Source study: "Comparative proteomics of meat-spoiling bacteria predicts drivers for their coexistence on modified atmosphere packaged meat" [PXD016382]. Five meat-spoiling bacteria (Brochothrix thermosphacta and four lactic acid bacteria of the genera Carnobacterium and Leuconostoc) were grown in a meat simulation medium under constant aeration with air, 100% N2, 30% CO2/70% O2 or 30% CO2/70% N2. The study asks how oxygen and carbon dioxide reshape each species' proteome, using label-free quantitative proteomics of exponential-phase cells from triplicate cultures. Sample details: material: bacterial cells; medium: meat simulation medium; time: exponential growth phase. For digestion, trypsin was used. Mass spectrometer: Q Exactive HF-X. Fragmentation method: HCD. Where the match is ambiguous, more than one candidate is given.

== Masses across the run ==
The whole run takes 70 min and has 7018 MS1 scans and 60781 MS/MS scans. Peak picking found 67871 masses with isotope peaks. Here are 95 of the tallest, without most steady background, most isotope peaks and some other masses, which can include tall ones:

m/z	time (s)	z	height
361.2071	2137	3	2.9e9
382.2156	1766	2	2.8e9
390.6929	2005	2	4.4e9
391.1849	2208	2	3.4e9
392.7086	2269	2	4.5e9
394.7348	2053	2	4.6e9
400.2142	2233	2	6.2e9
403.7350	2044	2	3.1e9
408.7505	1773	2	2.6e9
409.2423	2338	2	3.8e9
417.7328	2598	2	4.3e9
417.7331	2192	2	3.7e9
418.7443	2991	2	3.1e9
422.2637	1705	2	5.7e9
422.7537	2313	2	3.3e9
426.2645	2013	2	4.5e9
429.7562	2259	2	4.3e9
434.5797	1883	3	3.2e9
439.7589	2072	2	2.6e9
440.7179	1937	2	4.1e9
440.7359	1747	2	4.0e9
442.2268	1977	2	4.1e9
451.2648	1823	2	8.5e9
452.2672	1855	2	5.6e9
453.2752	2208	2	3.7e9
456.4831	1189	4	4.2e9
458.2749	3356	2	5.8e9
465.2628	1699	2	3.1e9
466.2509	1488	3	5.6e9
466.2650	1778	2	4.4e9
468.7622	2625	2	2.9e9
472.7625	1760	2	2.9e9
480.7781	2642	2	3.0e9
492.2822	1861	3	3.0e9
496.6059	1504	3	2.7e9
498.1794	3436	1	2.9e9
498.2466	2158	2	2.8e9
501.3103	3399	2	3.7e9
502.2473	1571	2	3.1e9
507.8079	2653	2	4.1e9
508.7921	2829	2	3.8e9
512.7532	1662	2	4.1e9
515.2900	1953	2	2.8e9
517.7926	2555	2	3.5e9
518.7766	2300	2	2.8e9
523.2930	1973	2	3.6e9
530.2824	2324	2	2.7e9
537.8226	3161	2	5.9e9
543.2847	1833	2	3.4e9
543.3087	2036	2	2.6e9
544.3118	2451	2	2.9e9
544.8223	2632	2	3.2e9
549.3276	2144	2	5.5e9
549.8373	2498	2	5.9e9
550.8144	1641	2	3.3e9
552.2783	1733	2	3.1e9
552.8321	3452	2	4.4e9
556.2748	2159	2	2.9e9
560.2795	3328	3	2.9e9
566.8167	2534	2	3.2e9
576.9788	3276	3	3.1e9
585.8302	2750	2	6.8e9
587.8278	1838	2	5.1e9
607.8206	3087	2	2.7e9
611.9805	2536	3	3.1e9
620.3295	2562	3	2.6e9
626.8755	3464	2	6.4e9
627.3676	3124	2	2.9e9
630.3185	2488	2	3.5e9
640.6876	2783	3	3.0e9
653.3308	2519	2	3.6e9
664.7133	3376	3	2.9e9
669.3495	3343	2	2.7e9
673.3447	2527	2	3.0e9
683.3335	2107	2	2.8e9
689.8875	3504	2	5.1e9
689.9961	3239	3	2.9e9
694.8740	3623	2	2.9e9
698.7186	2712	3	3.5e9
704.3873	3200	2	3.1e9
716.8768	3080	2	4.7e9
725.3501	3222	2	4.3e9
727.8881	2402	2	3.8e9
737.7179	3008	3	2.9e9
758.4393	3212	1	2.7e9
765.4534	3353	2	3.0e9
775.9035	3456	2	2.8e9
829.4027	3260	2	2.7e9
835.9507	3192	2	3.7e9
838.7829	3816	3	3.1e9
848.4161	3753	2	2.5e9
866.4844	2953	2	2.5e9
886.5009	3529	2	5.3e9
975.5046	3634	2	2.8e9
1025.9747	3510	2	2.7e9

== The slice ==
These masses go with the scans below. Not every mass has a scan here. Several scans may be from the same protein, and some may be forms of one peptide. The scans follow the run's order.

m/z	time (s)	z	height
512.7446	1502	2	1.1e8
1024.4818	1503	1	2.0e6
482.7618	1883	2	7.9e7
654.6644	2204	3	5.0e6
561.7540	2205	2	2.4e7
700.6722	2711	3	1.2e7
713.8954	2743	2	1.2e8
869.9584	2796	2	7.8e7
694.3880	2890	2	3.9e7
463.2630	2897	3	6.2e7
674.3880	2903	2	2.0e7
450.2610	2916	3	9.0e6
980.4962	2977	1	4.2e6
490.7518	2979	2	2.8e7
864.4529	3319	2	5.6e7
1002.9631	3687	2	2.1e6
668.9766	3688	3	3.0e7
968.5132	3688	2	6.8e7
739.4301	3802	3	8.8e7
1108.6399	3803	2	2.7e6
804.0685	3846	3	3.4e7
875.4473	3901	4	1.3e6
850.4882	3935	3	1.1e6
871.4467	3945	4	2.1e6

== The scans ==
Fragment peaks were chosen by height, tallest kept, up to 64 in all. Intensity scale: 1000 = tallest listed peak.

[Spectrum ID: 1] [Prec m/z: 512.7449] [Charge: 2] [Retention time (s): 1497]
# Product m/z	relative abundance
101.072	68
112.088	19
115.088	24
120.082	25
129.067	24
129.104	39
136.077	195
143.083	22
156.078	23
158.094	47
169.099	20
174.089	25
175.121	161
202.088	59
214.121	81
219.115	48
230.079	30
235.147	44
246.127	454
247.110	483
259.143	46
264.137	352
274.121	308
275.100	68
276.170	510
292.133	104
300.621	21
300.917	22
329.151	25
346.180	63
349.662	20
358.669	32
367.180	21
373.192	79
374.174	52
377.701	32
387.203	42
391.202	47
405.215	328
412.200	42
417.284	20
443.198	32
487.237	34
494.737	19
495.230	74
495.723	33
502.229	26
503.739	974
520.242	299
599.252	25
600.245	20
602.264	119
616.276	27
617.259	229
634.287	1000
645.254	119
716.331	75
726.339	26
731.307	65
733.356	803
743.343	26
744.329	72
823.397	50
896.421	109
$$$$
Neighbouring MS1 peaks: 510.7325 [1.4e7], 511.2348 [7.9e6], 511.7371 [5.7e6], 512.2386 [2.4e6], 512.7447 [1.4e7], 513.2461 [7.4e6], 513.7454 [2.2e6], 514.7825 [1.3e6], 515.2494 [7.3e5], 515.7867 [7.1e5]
Best candidate: QYVNDETR
Certainty: 99%
Protein: Pur operon repressor (purR, A0AB35G263)
Annotation:
101.072  a1
112.088  immonium R-17
136.077  immonium Y
158.094  y1-17
175.121  y1
214.121  VN internal
230.079  ND internal
259.143  y2-17
264.137  a2
274.121  b2-18
276.170  y2
292.133  b2
329.151  VND internal
358.669  y6-17^2
367.180  y6^2
373.192  b3-18
374.174  b3-17
387.203  y3-18
391.202  b3
405.215  y3
487.237  b4-18
502.229  y4-18
503.739  precursor-18^2
520.242  y4
602.264  b5-18
616.276  y5-18
617.259  y5-17
634.287  y5
716.331  y6-17
731.307  b6-18
733.356  y6
896.421  y7

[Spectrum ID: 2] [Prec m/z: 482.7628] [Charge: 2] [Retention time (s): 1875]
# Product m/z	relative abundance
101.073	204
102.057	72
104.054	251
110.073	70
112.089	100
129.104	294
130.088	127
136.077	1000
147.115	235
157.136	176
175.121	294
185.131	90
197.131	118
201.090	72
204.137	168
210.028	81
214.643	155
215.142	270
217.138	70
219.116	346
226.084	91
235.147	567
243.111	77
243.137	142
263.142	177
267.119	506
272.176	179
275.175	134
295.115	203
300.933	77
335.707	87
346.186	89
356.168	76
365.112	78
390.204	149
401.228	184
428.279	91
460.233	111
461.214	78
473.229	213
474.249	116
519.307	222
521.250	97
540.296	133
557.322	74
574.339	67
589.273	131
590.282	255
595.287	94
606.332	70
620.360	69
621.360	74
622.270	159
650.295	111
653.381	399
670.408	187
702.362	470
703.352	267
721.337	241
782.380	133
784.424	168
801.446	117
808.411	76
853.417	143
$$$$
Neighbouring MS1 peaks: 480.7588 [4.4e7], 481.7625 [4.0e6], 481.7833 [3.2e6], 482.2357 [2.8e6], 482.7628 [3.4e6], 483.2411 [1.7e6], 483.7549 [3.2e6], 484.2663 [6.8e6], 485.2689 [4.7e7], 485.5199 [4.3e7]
Best candidate: YMLERPR
Certainty: 99%
Protein: Pur operon repressor (purR, A0AB35G263)
Annotation:
102.057  immonium E
104.054  immonium M
112.089  immonium R-17
136.077  immonium Y
175.121  y1
267.119  a2
272.176  y2
295.115  b2
335.707  y5^2
401.228  y6^2
428.279  y3
474.249  precursor-17^2
540.296  y4-17
557.322  y4
653.381  y5-17
670.408  y5
784.424  y6-17
801.446  y6

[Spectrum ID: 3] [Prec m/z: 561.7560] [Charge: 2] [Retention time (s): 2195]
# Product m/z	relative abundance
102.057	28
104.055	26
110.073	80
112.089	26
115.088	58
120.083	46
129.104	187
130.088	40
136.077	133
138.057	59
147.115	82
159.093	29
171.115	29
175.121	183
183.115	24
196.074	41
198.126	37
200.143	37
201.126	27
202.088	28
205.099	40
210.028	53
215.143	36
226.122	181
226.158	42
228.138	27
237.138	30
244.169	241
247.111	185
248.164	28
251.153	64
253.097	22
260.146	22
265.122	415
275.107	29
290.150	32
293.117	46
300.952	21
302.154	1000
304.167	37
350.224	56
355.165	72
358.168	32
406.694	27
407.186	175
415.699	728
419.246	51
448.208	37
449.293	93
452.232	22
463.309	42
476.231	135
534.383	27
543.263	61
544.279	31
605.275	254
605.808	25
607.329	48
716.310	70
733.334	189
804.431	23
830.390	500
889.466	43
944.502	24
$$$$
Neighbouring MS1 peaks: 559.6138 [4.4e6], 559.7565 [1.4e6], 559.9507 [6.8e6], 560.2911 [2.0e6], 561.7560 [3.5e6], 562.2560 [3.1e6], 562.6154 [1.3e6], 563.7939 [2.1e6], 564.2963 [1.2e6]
Best candidate: EYPQEWDR
Certainty: 99%
Protein: UDP-galactopyranose mutase (glf, A0AB35FXB1)
Annotation:
102.057  a1
112.089  immonium R-17
136.077  immonium Y
159.093  immonium W
175.121  y1
198.126  PQ-28 internal
226.122  PQ internal
265.122  a2
275.107  b2-18
290.150  y2
293.117  b2
355.165  PQE internal
358.168  y5-18^2
406.694  y6-18^2
407.186  y6-17^2
415.699  y6^2
476.231  y3
605.275  y4
716.310  y5-17
733.334  y5
830.390  y6

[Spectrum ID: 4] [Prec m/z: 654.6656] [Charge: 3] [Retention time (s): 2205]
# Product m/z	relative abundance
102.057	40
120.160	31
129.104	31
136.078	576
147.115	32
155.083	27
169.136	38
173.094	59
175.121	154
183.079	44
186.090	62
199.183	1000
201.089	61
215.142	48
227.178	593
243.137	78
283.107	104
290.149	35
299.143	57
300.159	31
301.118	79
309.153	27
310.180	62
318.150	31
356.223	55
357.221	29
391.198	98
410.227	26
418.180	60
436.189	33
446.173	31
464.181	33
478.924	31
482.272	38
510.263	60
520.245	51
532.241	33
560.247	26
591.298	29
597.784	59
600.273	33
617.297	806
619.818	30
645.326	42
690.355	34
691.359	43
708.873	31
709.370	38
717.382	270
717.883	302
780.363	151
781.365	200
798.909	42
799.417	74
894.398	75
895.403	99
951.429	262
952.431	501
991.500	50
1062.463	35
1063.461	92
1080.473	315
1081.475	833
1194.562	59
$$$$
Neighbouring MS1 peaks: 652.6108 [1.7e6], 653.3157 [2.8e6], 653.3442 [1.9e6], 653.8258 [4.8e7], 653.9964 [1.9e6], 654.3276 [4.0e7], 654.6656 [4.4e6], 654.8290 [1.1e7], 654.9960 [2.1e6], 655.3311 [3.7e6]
Best candidate: EAYYPVNNDKNTQIYK at M+2
Certainty: 60%
Not ruled out: something else 40%
Protein: UDP-galactopyranose mutase (glf, A0AB35FXB1), if the peptide is right
Annotation:
102.057  a1
129.104  y1-18
136.078  immonium Y
147.115  y1
173.094  a2
183.079  b2-18
201.089  b2
310.180  y2
597.784  b10^2
708.873  y12-17^2
709.370  y12-17^2 isotope
717.382  y12^2
717.883  y12^2 isotope
798.909  y13^2
799.417  y13^2 isotope
951.429  b8
952.431  b8 isotope
1194.562  b10

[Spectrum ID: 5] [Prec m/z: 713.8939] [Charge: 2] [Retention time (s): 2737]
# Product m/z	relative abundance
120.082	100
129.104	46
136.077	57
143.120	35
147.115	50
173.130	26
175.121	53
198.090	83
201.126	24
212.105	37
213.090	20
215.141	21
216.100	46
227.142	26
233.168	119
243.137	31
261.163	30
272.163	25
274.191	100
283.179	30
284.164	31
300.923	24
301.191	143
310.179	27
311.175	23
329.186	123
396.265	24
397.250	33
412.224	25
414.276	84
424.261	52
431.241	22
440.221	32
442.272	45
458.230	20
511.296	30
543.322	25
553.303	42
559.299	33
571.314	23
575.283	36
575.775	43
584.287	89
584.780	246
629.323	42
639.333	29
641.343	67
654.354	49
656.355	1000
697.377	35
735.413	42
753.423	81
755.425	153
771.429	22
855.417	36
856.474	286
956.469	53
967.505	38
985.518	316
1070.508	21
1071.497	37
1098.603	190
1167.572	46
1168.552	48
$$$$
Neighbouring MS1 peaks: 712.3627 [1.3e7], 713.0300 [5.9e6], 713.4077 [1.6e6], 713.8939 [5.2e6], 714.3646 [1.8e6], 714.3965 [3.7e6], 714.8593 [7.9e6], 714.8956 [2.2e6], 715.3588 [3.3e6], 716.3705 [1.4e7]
Best candidate: GTGLLETVPGAAGGAR
Certainty: 99%
Protein: Pur operon repressor (purR, A0AB35G263)
Annotation:
173.130  TV-28 internal
175.121  y1
198.090  b3-18
201.126  TV internal
215.141  LE-28 internal
216.100  b3
243.137  LE internal
272.163  TGL internal
301.191  a4
311.175  b4-18
329.186  b4
414.276  a5
424.261  b5-18
431.241  y5
442.272  b5
543.322  a6
553.303  b6-18
559.299  y7
571.314  b6
639.333  y8-17
654.354  b7-18
656.355  y8
753.423  b8-18
755.425  y9
771.429  b8
856.474  y10
967.505  y11-18
985.518  y11
1098.603  y12
Further peaks fit a co-eluting peptide: FLPNTSTEDIYK (2+, m/z 714.36): y1 147.115, b2 261.163, y2 310.179, y7 855.417, y8 956.469, y9 1070.508, y10 1167.572

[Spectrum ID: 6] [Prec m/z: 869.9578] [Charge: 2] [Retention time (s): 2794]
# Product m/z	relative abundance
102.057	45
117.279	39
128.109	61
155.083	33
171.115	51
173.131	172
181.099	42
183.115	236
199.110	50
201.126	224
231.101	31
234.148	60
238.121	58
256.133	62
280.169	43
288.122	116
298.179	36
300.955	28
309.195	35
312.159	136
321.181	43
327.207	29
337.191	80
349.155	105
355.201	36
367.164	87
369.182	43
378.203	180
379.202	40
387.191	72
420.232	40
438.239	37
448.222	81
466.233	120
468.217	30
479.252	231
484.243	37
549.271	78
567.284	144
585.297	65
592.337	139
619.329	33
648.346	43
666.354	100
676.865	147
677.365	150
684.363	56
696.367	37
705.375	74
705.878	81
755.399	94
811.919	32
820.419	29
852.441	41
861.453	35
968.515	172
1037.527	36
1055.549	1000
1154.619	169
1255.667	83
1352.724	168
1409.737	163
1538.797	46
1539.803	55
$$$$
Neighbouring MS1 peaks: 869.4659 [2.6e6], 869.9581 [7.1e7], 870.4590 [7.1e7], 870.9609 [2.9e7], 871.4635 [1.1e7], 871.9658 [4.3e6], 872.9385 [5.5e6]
Best candidate: VTEGPTVSVNYLTGSSK
Certainty: 99%
Protein: Pur operon repressor (purR, A0AB35G263)
Annotation:
102.057  immonium E
155.083  GP internal
171.115  PT-28 internal
173.131  a2
181.099  PT-18 internal
183.115  b2-18
199.110  PT internal
201.126  b2
231.101  TE internal
234.148  y2
238.121  GPT-18 internal
256.133  GPT internal
280.169  PTV-18 internal
288.122  TEG internal
298.179  PTV internal
312.159  b3-18
321.181  y3
355.201  GPTV internal
369.182  b4-18
378.203  y4
387.191  b4
466.233  b5-18
479.252  y5
484.243  b5
567.284  b6-18
585.297  b6
592.337  y6
619.329  y12-18^2
666.354  b7-18
676.865  y13^2
677.365  y13^2 isotope
684.363  b7
696.367  y14-18^2
705.375  y14^2
705.878  y14^2 isotope
755.399  y7
820.419  y16^2
968.515  y9
1055.549  y10
1154.619  y11
1255.667  y12
1352.724  y13
1409.737  y14
1538.797  y15
1539.803  y15 isotope

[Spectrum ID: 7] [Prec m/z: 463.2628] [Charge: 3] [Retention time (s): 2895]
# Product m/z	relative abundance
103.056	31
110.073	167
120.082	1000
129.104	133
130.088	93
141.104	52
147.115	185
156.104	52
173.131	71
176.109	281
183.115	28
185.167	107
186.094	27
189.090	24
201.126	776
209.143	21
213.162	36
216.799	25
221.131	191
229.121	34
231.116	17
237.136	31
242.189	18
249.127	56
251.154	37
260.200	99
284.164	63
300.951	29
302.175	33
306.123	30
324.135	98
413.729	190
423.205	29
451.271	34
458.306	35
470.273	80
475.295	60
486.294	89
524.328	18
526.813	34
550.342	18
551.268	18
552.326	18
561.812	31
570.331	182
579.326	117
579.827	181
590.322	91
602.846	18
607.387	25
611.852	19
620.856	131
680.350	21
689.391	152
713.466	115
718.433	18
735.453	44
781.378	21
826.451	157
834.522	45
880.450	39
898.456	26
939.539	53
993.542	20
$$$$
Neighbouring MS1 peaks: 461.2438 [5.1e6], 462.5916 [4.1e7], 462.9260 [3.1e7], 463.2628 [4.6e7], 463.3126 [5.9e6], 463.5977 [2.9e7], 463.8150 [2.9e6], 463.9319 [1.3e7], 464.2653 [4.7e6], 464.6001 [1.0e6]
Best candidate: FTSLLHVDTNLK
Certainty: 99%
Protein: Pur operon repressor (purR, A0AB35G263)
Annotation:
110.073  immonium H
120.082  immonium F
129.104  y1-18
130.088  y1-17
147.115  y1
173.131  SL-28 internal
183.115  SL-18 internal
189.090  TS internal
201.126  SL internal
209.143  HV-28 internal
221.131  a2
231.116  b2-18
237.136  HV internal
242.189  y2-18
249.127  b2
251.154  LH internal
260.200  y2
284.164  TSL-18 internal
302.175  TSL internal
413.729  y7^2
451.271  SLLH internal
470.273  y8^2
475.295  y4
526.813  y9^2
570.331  y10^2
590.322  y5
611.852  y11-18^2
620.856  y11^2
689.391  y6
826.451  y7
939.539  y8

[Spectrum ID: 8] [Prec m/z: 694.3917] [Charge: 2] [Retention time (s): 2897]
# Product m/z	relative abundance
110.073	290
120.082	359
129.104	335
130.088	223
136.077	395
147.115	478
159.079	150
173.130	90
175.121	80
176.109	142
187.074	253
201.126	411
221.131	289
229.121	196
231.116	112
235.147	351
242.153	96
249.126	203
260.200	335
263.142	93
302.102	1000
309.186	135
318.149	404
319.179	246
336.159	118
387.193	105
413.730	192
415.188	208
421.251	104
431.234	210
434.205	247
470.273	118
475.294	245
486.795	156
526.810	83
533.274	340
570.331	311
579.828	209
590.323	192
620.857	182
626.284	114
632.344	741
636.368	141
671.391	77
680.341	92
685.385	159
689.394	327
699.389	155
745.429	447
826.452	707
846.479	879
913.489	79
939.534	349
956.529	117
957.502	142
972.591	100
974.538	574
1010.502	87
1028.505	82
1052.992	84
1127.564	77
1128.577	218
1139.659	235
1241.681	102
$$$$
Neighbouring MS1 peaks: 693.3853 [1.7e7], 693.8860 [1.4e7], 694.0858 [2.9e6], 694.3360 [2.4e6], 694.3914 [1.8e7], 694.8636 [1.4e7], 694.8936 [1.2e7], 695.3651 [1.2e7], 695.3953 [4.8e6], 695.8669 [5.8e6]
The same neutral mass as scan 7, at another charge and at about the same time. The peaks in common include that scan's y6, y7, y7^2, y8, y8^2, y9^2, y10^2 and y11^2.
Best candidate: FTSLLHVDTNLK
Certainty: 99%
Protein: Pur operon repressor (purR, A0AB35G263)
Annotation:
110.073  immonium H
120.082  immonium F
129.104  y1-18
130.088  y1-17
147.115  y1
173.130  SL-28 internal
201.126  SL internal
221.131  a2
231.116  b2-18
249.126  b2
260.200  y2
318.149  b3-18
336.159  b3
413.730  y7^2
431.234  b4-18
470.273  y8^2
475.294  y4
526.810  y9^2
570.331  y10^2
590.323  y5
620.857  y11^2
671.391  a6
685.385  precursor-18^2
689.394  y6
699.389  b6
826.452  y7
913.489  b8
939.534  y8
1128.577  b10
1139.659  y10
Further peaks fit a co-eluting peptide: DADLQTIVVDSGR (2+, m/z 694.86): y1 175.121, b2 187.074, b3 302.102, y3 319.179, b4 415.188, y4 434.205, y5 533.274, y6 632.344, y7 745.429, y8 846.479, y9 974.538

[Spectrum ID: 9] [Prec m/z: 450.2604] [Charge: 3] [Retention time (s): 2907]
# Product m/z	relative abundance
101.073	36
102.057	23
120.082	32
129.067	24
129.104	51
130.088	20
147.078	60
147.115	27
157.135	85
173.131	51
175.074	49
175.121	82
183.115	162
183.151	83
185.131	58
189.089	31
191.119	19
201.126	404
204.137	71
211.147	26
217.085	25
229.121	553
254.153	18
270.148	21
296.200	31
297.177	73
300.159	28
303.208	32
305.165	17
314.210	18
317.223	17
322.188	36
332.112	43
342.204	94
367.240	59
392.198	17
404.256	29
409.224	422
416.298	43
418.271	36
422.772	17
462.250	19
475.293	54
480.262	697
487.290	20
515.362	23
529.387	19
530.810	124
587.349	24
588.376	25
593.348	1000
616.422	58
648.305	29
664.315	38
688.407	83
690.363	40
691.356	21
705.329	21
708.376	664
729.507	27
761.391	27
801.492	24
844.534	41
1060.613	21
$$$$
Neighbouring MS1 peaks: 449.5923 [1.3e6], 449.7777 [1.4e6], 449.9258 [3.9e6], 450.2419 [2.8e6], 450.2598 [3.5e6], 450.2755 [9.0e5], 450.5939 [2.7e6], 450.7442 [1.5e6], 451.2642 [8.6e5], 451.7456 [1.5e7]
Best candidate: SSISEDLSILKR at M+1
Certainty: 90%
Protein: Pur operon repressor (purR, A0AB35G263)
Annotation:
102.057  immonium E
147.078  a2
175.074  b2
175.121  y1
270.148  b3-18
416.298  y3
422.772  y7^2
487.290  y8^2
529.387  y4
530.810  y9^2
587.349  y10^2
616.422  y5
729.507  y6
844.534  y7
1060.613  y9

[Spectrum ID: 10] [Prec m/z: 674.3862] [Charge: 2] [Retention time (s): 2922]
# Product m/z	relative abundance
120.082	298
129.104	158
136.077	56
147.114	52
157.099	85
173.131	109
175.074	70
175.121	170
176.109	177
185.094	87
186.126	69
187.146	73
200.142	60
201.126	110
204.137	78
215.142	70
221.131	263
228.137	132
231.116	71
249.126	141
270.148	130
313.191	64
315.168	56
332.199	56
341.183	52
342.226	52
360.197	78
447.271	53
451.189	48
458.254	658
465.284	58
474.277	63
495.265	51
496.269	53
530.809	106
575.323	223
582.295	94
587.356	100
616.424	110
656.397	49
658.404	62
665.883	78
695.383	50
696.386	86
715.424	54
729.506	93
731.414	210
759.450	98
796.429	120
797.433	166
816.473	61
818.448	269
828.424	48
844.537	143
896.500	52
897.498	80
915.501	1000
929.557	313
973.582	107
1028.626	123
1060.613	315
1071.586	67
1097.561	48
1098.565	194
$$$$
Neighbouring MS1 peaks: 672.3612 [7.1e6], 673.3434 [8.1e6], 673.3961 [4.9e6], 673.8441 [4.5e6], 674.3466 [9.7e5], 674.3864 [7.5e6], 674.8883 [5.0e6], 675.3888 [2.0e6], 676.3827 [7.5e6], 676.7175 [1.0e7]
Best candidate: SSISEDLSILKR
Certainty: 99%
Protein: Pur operon repressor (purR, A0AB35G263)
Annotation:
175.074  b2
175.121  y1
270.148  b3-18
530.809  y9^2
587.356  y10^2
616.424  y5
729.506  y6
844.537  y7
973.582  y8
1060.613  y9
Further peaks fit a co-eluting peptide: FTSDVTLSYQGK (2+, m/z 673.34): y1 147.114, y2 204.137, b2 249.126, y3 332.199, b4 451.189, y4 495.265, y5 582.295, y6 695.383, y7 796.429, y10 1097.561

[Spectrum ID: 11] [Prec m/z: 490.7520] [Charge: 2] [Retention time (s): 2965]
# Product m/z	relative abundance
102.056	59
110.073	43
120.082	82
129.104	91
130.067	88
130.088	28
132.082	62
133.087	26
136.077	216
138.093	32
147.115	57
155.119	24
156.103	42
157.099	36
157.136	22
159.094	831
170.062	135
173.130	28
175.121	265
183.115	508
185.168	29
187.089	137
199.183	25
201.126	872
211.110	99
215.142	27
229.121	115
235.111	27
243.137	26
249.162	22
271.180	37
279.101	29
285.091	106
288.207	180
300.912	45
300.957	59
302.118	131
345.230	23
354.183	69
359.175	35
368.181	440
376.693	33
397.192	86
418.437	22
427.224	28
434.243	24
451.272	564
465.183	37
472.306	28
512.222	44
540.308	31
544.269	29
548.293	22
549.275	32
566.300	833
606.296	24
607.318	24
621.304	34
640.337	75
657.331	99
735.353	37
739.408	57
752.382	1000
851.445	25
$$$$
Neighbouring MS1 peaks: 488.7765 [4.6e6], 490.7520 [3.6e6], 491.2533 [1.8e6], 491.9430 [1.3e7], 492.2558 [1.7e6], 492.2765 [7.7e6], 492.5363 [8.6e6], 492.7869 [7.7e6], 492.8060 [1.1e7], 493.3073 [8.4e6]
Best candidate: EVWDYIR
Certainty: 99%
Protein: UDP-galactopyranose mutase (glf, A0AB35FXB1)
Annotation:
102.056  a1
136.077  immonium Y
159.094  immonium W
175.121  y1
201.126  a2
211.110  b2-18
229.121  b2
271.180  y2-17
279.101  DY internal
288.207  y2
302.118  WD internal
368.181  y5-17^2
376.693  y5^2
397.192  b3-18
434.243  y3-17
451.272  y3
465.183  WDY internal
512.222  b4-18
548.293  y4-18
549.275  y4-17
566.300  y4
735.353  y5-17
752.382  y5
851.445  y6

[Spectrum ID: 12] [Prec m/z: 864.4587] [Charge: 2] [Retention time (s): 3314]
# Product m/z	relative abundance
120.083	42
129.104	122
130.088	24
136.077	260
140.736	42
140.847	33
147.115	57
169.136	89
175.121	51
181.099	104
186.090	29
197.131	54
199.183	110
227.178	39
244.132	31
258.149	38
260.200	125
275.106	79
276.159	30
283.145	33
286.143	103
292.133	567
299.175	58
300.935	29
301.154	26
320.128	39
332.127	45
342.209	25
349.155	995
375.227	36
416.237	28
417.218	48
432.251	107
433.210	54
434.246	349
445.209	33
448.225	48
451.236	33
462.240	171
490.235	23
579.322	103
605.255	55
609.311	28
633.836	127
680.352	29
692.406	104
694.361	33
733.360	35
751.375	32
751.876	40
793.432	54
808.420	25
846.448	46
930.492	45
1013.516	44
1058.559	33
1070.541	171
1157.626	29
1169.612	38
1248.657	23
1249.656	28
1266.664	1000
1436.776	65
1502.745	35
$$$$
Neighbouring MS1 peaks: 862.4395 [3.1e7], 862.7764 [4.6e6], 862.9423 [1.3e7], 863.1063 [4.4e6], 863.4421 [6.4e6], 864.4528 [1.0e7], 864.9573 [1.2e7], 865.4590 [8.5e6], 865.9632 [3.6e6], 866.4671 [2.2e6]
Best candidate: YQGIPVGGYTQIFER
Certainty: 90%
Protein: UDP-galactopyranose mutase (glf, A0AB35FXB1)
Annotation:
120.083  immonium F
136.077  immonium Y
169.136  PV-28 internal
175.121  y1
186.090  QG internal
197.131  PV internal
275.106  b2-17
292.133  b2
299.175  QGI internal
332.127  b3-17
349.155  b3
434.246  a4
451.236  y3
462.240  b4
633.836  y11^2
793.432  y6
1013.516  y8
1070.541  y9
1169.612  y10
1248.657  y11-18
1249.656  y11-18 isotope
1266.664  y11
1436.776  y13
Further peaks fit a co-eluting peptide: LIDTEVQHLAFWEK (2+, m/z 864.96): y1 147.115, b2 227.178, y2 276.159, b3 342.209, y4 609.311, y5 680.352, y7 930.492, y8 1058.559, y9 1157.626, y12 1502.745

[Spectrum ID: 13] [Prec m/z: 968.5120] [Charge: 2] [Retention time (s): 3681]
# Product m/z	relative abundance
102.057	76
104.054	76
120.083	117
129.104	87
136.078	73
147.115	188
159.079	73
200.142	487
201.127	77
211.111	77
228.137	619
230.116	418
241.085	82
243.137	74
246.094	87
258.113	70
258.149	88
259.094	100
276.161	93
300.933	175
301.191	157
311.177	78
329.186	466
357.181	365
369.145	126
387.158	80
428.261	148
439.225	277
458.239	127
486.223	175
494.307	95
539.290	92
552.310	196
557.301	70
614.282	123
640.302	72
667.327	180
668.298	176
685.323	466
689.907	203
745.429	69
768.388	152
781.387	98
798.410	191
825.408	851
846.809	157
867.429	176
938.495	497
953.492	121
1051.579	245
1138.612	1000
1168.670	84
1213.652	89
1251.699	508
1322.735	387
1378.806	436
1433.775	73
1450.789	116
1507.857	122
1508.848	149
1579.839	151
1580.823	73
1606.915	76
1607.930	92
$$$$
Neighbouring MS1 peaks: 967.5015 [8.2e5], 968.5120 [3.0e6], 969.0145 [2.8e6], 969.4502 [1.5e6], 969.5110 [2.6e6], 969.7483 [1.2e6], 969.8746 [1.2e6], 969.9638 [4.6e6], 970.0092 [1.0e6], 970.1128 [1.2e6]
Best candidate: NLEEQAISLIGTDIYEK
Certainty: 99%
Protein: UDP-galactopyranose mutase (glf, A0AB35FXB1)
Annotation:
102.057  immonium E
129.104  y1-18
136.078  immonium Y
147.115  y1
159.079  GT internal
200.142  a2
201.127  IS internal
211.111  b2-17
228.137  b2
230.116  EQ-28 internal
241.085  EE-18 internal
243.137  LE internal
258.113  EQ internal
258.149  y2-18
259.094  EE internal
276.161  y2
329.186  a3
357.181  b3
369.145  EEQ-18 internal
387.158  EEQ internal
439.225  y3
486.223  b4
552.310  y4
614.282  b5
668.298  b6-17
685.323  b6
768.388  y6
781.387  b7-17
798.410  b7
825.408  y7
867.429  b8-18
938.495  y8
1051.579  y9
1138.612  y10
1251.699  y11
1322.735  y12
1433.775  y13-17
1450.789  y13
1579.839  y14

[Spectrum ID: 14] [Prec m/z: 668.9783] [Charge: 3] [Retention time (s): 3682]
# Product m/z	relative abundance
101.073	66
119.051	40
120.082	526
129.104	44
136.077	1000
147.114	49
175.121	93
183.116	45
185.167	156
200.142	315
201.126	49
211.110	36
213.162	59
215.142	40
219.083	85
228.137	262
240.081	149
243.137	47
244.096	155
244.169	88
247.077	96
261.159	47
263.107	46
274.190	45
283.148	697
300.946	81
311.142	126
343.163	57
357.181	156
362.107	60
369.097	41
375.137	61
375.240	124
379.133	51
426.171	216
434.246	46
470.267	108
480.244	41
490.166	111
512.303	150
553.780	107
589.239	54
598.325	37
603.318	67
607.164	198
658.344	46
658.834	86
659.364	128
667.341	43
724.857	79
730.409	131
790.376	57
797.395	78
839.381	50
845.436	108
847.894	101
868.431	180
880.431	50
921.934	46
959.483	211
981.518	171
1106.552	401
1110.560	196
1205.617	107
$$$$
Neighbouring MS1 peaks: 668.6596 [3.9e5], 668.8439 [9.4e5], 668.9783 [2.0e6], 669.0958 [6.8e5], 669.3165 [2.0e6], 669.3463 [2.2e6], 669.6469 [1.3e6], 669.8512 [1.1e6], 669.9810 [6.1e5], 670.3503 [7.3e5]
Best candidate: YFDMDQVFNDAFHTVR
Certainty: 99%
Protein: UDP-galactopyranose mutase (glf, A0AB35FXB1)
Annotation:
101.073  immonium Q
120.082  immonium F
136.077  immonium Y
175.121  y1
183.116  TV-18 internal
201.126  TV internal
219.083  DM-28 internal
244.096  DQ internal
247.077  DM internal
263.107  FD internal
274.190  y2
283.148  a2
311.142  b2
343.163  DQV internal
362.107  DMD internal
375.137  MDQ internal
375.240  y3
426.171  b3
480.244  y8^2
490.166  DMDQ internal
512.303  y4
553.780  y9^2
603.318  y10^2
658.344  y11-18^2
658.834  y11-17^2
659.364  y5
667.341  y11^2
724.857  y12^2
730.409  y6
790.376  y13^2
839.381  y14-17^2
845.436  y7
847.894  y14^2
959.483  y8
1106.552  y9
1205.617  y10
Further peaks fit a co-eluting peptide: NLEIAESFWTK (2+, m/z 669.35): y1 147.114, b2 228.137, b3 357.181, y3 434.246, b4 470.267, y6 797.395, y7 868.431, y8 981.518, y9 1110.560

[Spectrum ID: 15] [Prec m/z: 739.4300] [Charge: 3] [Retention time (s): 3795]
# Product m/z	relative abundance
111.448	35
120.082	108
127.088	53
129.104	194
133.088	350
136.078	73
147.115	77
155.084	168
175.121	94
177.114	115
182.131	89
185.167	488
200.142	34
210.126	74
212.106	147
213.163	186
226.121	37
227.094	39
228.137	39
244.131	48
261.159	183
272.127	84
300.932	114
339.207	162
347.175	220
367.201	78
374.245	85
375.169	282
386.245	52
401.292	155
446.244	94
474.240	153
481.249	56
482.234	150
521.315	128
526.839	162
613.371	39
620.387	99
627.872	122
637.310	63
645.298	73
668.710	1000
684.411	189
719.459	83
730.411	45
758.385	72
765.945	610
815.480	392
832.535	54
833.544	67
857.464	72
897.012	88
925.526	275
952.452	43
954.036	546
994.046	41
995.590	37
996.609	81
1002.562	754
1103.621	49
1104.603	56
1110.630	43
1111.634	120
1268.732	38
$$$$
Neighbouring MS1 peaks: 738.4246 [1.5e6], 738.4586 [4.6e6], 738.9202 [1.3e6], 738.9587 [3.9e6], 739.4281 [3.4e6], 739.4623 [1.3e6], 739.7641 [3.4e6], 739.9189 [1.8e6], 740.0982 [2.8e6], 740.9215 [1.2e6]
Best candidate: VLPGGYVYLSDLLGRPDILR
Certainty: 99%
Protein: Pur operon repressor (purR, A0AB35G263)
Annotation:
127.088  PG-28 internal
136.078  immonium Y
155.084  PG internal
175.121  y1
185.167  a2
212.106  PGG internal
213.163  b2
375.169  PGGY internal
401.292  y3
474.240  PGGYV internal
526.839  y9^2
613.371  y5
627.872  y11^2
637.310  PGGYVY internal
668.710  y18^3
684.411  y12^2
765.945  y13^2
815.480  y14^2
897.012  y15^2
925.526  y16^2
954.036  y17^2
994.046  y18-17^2
1002.562  y18^2

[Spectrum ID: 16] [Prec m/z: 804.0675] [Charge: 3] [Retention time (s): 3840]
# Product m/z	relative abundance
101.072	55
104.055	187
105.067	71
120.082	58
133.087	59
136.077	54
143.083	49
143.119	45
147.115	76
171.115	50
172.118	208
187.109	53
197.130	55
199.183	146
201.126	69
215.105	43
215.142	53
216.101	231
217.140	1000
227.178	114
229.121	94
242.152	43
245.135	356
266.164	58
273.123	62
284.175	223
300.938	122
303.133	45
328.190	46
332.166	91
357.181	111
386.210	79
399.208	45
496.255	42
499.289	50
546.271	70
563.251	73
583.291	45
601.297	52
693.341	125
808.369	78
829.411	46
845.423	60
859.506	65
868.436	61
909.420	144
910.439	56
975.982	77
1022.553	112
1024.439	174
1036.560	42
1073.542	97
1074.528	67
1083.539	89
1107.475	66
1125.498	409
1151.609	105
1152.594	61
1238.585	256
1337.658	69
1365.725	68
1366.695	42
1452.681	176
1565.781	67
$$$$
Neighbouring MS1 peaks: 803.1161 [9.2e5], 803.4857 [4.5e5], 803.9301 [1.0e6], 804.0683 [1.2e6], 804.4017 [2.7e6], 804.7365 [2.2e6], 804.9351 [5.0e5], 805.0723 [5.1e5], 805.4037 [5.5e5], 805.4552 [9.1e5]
Best candidate: MLSQSQGLIDVLTDTDFFDHK
Certainty: 99%
Protein: UDP-galactopyranose mutase (glf, A0AB35FXB1)
Annotation:
101.072  immonium Q
104.055  immonium M
120.082  immonium F
143.119  GL-28 internal
147.115  y1
171.115  GL internal
187.109  DV-28 internal
197.130  LT-18 internal
199.183  LI-28 internal
201.126  LS internal
215.105  DV internal
215.142  LT internal
216.101  SQ internal
217.140  a2
227.178  LI internal
229.121  ID internal
245.135  b2
266.164  y2-18
273.123  SQG internal
284.175  y2
303.133  SQS internal
328.190  IDV internal
332.166  b3
386.210  SQGL internal
399.208  y3
546.271  y4
563.251  y9^2
693.341  y5
808.369  y6
845.423  b8
868.436  y15^2
909.420  y7
975.982  y17^2
1024.439  y8
1073.542  b10
1074.528  y19-18^2
1083.539  y19^2
1107.475  y9-18
1125.498  y9
1238.585  y10
1337.658  y11
1452.681  y12
1565.781  y13

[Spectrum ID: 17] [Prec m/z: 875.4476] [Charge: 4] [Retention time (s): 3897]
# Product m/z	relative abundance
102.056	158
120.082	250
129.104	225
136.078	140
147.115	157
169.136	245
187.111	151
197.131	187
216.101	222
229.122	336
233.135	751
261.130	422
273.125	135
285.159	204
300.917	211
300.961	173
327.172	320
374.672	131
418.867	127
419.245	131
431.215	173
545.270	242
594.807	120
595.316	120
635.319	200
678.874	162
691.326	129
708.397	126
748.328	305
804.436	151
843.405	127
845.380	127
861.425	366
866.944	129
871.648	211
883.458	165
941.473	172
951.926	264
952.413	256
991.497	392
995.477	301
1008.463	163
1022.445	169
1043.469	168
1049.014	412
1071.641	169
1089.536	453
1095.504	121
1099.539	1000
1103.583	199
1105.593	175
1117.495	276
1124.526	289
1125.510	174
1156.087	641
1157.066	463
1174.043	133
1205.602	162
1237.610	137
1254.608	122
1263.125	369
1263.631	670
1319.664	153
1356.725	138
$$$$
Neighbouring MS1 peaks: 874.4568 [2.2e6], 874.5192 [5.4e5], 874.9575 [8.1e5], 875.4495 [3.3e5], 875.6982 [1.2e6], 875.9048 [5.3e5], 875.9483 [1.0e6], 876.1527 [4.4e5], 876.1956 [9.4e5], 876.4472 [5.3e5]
Best candidate: M[Oxidation]LSQSQGLIDVLTDTDFFDHKETLLSEFPR
Certainty: 90%
Protein: UDP-galactopyranose mutase (glf, A0AB35FXB1)
Annotation:
102.056  immonium E
120.082  immonium F
197.131  b2-64
216.101  SQ internal
229.122  ID internal
233.135  a2
261.130  b2
419.245  y3
431.215  LTDT internal
635.319  y5
678.874  y11^2
691.326  b6
748.328  b7
843.405  b8-18
861.425  b8
883.458  y14^2
991.497  y16^2
1049.014  y17^2
1089.536  b10
1099.539  y18^2
1156.087  y19^2
1205.602  y20^2
1254.608  y21-17^2
1263.125  y21^2
1263.631  y21^2 isotope
1319.664  y22^2
1356.725  y11

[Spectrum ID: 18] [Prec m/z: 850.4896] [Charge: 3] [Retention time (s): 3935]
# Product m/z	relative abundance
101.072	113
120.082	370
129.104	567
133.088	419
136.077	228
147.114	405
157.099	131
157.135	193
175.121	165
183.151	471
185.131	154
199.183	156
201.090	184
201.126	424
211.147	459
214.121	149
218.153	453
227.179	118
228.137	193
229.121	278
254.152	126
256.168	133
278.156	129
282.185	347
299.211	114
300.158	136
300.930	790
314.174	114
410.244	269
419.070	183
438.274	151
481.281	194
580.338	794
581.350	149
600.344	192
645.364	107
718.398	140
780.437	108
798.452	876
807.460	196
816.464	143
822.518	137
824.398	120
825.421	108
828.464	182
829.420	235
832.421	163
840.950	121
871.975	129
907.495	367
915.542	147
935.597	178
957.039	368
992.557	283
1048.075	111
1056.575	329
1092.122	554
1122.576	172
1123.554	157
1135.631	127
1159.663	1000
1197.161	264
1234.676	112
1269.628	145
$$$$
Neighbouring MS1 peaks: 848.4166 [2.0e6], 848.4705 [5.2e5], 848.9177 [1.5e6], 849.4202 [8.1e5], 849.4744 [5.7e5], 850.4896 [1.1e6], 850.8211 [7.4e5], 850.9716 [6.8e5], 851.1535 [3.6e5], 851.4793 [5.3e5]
Best candidate: GVPLAQAVAEQLNVPFVIVRDDAK
Certainty: 99%
Protein: Pur operon repressor (purR, A0AB35G263)
Annotation:
101.072  immonium Q
120.082  immonium F
129.104  a2
147.114  y1
157.099  b2
157.135  LA-28 internal
183.151  PL-28 internal
185.131  LA internal
201.090  AE internal
201.126  y2-17
211.147  PL internal
214.121  NV internal
218.153  y2
228.137  LN internal
254.152  b3
282.185  PLA internal
300.158  VAE internal
410.244  PLAQ internal
438.274  b5
481.281  PLAQA internal
580.338  y10^2
798.452  y7-18
807.460  b9
816.464  y7
871.975  y15^2
907.495  y16^2
915.542  y8
957.039  y17^2
992.557  y18^2
1048.075  y19-17^2
1056.575  y19^2
1092.122  y20^2
1159.663  y10
1197.161  y22^2

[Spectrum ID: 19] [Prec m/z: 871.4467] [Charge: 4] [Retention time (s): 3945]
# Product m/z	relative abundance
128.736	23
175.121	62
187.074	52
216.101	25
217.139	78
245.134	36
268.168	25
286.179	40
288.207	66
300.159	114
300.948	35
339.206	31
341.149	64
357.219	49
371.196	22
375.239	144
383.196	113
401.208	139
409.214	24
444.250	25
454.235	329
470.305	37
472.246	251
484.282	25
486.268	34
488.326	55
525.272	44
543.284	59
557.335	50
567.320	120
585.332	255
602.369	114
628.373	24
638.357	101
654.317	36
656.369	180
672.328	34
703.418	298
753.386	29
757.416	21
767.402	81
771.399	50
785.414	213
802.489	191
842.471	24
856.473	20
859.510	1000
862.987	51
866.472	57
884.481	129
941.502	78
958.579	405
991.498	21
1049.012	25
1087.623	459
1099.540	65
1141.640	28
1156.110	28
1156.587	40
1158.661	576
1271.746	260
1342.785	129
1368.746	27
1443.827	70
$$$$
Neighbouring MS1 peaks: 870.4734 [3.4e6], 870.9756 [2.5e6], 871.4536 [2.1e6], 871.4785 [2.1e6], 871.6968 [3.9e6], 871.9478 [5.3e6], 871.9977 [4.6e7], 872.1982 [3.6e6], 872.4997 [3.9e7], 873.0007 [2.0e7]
Relative to scan 17, the neutral mass is about 16.00 Da lighter. Recurring here: scan 17's y16^2, y17^2 and y18^2. Shifted by that mass: that scan's b2 to 245.134.
Best candidate: MLSQSQGLIDVLTDTDFFDHKETLLSEFPR
Certainty: 60%
Not ruled out: something else 40%
Protein: UDP-galactopyranose mutase (glf, A0AB35FXB1), if the peptide is right
Annotation:
175.121  y1
217.139  a2
245.134  b2
991.498  y16^2
1049.012  y17^2
1099.540  y18^2
1368.746  b13-18
Further peaks fit a co-eluting peptide: DALTALAEVGVTNLSLR (2+, m/z 872.00): b2 187.074, y2 288.207, b3 300.159, y3 375.239, b4 401.208, b5 472.246, y4 488.326, b6 585.332, y5 602.369, b7 656.369, y6 703.418, b8 785.414, y7 802.489, y8 859.510, b9 884.481, b10 941.502, y9 958.579, y10 1087.623, y11 1158.661, y12 1271.746, y13 1342.785, y14 1443.827

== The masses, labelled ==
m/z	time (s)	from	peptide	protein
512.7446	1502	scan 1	QYVNDETR	purR
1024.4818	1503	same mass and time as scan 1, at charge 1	QYVNDETR	purR
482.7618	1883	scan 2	YMLERPR	purR
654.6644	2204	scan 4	EAYYPVNNDKNTQIYK at M+2 (uncertain)	glf, if the peptide is right
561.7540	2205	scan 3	EYPQEWDR	glf
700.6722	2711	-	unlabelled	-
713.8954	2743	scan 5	GTGLLETVPGAAGGAR	purR
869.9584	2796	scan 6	VTEGPTVSVNYLTGSSK	purR
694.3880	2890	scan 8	FTSLLHVDTNLK	purR
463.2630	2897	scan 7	FTSLLHVDTNLK	purR
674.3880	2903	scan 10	SSISEDLSILKR	purR
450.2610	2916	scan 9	SSISEDLSILKR at M+1	purR
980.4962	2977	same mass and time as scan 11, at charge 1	EVWDYIR	glf
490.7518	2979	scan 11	EVWDYIR	glf
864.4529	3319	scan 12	YQGIPVGGYTQIFER	glf
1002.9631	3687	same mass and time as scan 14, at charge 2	YFDMDQVFNDAFHTVR	glf
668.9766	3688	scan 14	YFDMDQVFNDAFHTVR	glf
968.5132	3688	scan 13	NLEEQAISLIGTDIYEK	glf
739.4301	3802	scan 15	VLPGGYVYLSDLLGRPDILR	purR
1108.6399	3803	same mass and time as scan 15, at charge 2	VLPGGYVYLSDLLGRPDILR	purR
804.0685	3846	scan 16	MLSQSQGLIDVLTDTDFFDHK	glf
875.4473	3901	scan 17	M[Oxidation]LSQSQGLIDVLTDTDFFDHKETLLSEFPR	glf
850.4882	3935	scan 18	GVPLAQAVAEQLNVPFVIVRDDAK	purR
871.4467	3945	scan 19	MLSQSQGLIDVLTDTDFFDHKETLLSEFPR (uncertain)	glf, if the peptide is right

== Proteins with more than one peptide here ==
- Scans 1, 2, 5, 6, 7, 8, 9, 10, 15 and 18: 8 peptides of Pur operon repressor (purR, A0AB35G263). These scans cover residues 15-21, 38-49, 55-70, 89-116, 141-181 and 245-256 of its 277 residues.
- Scans 3, 11, 12, 13, 14, 16 and 17: 7 peptides of UDP-galactopyranose mutase (glf, A0AB35FXB1). These scans cover residues 72-78, 142-158, 198-242, 315-322 and 364-379 of its 396 residues. Scans 4 and 19 may belong here too.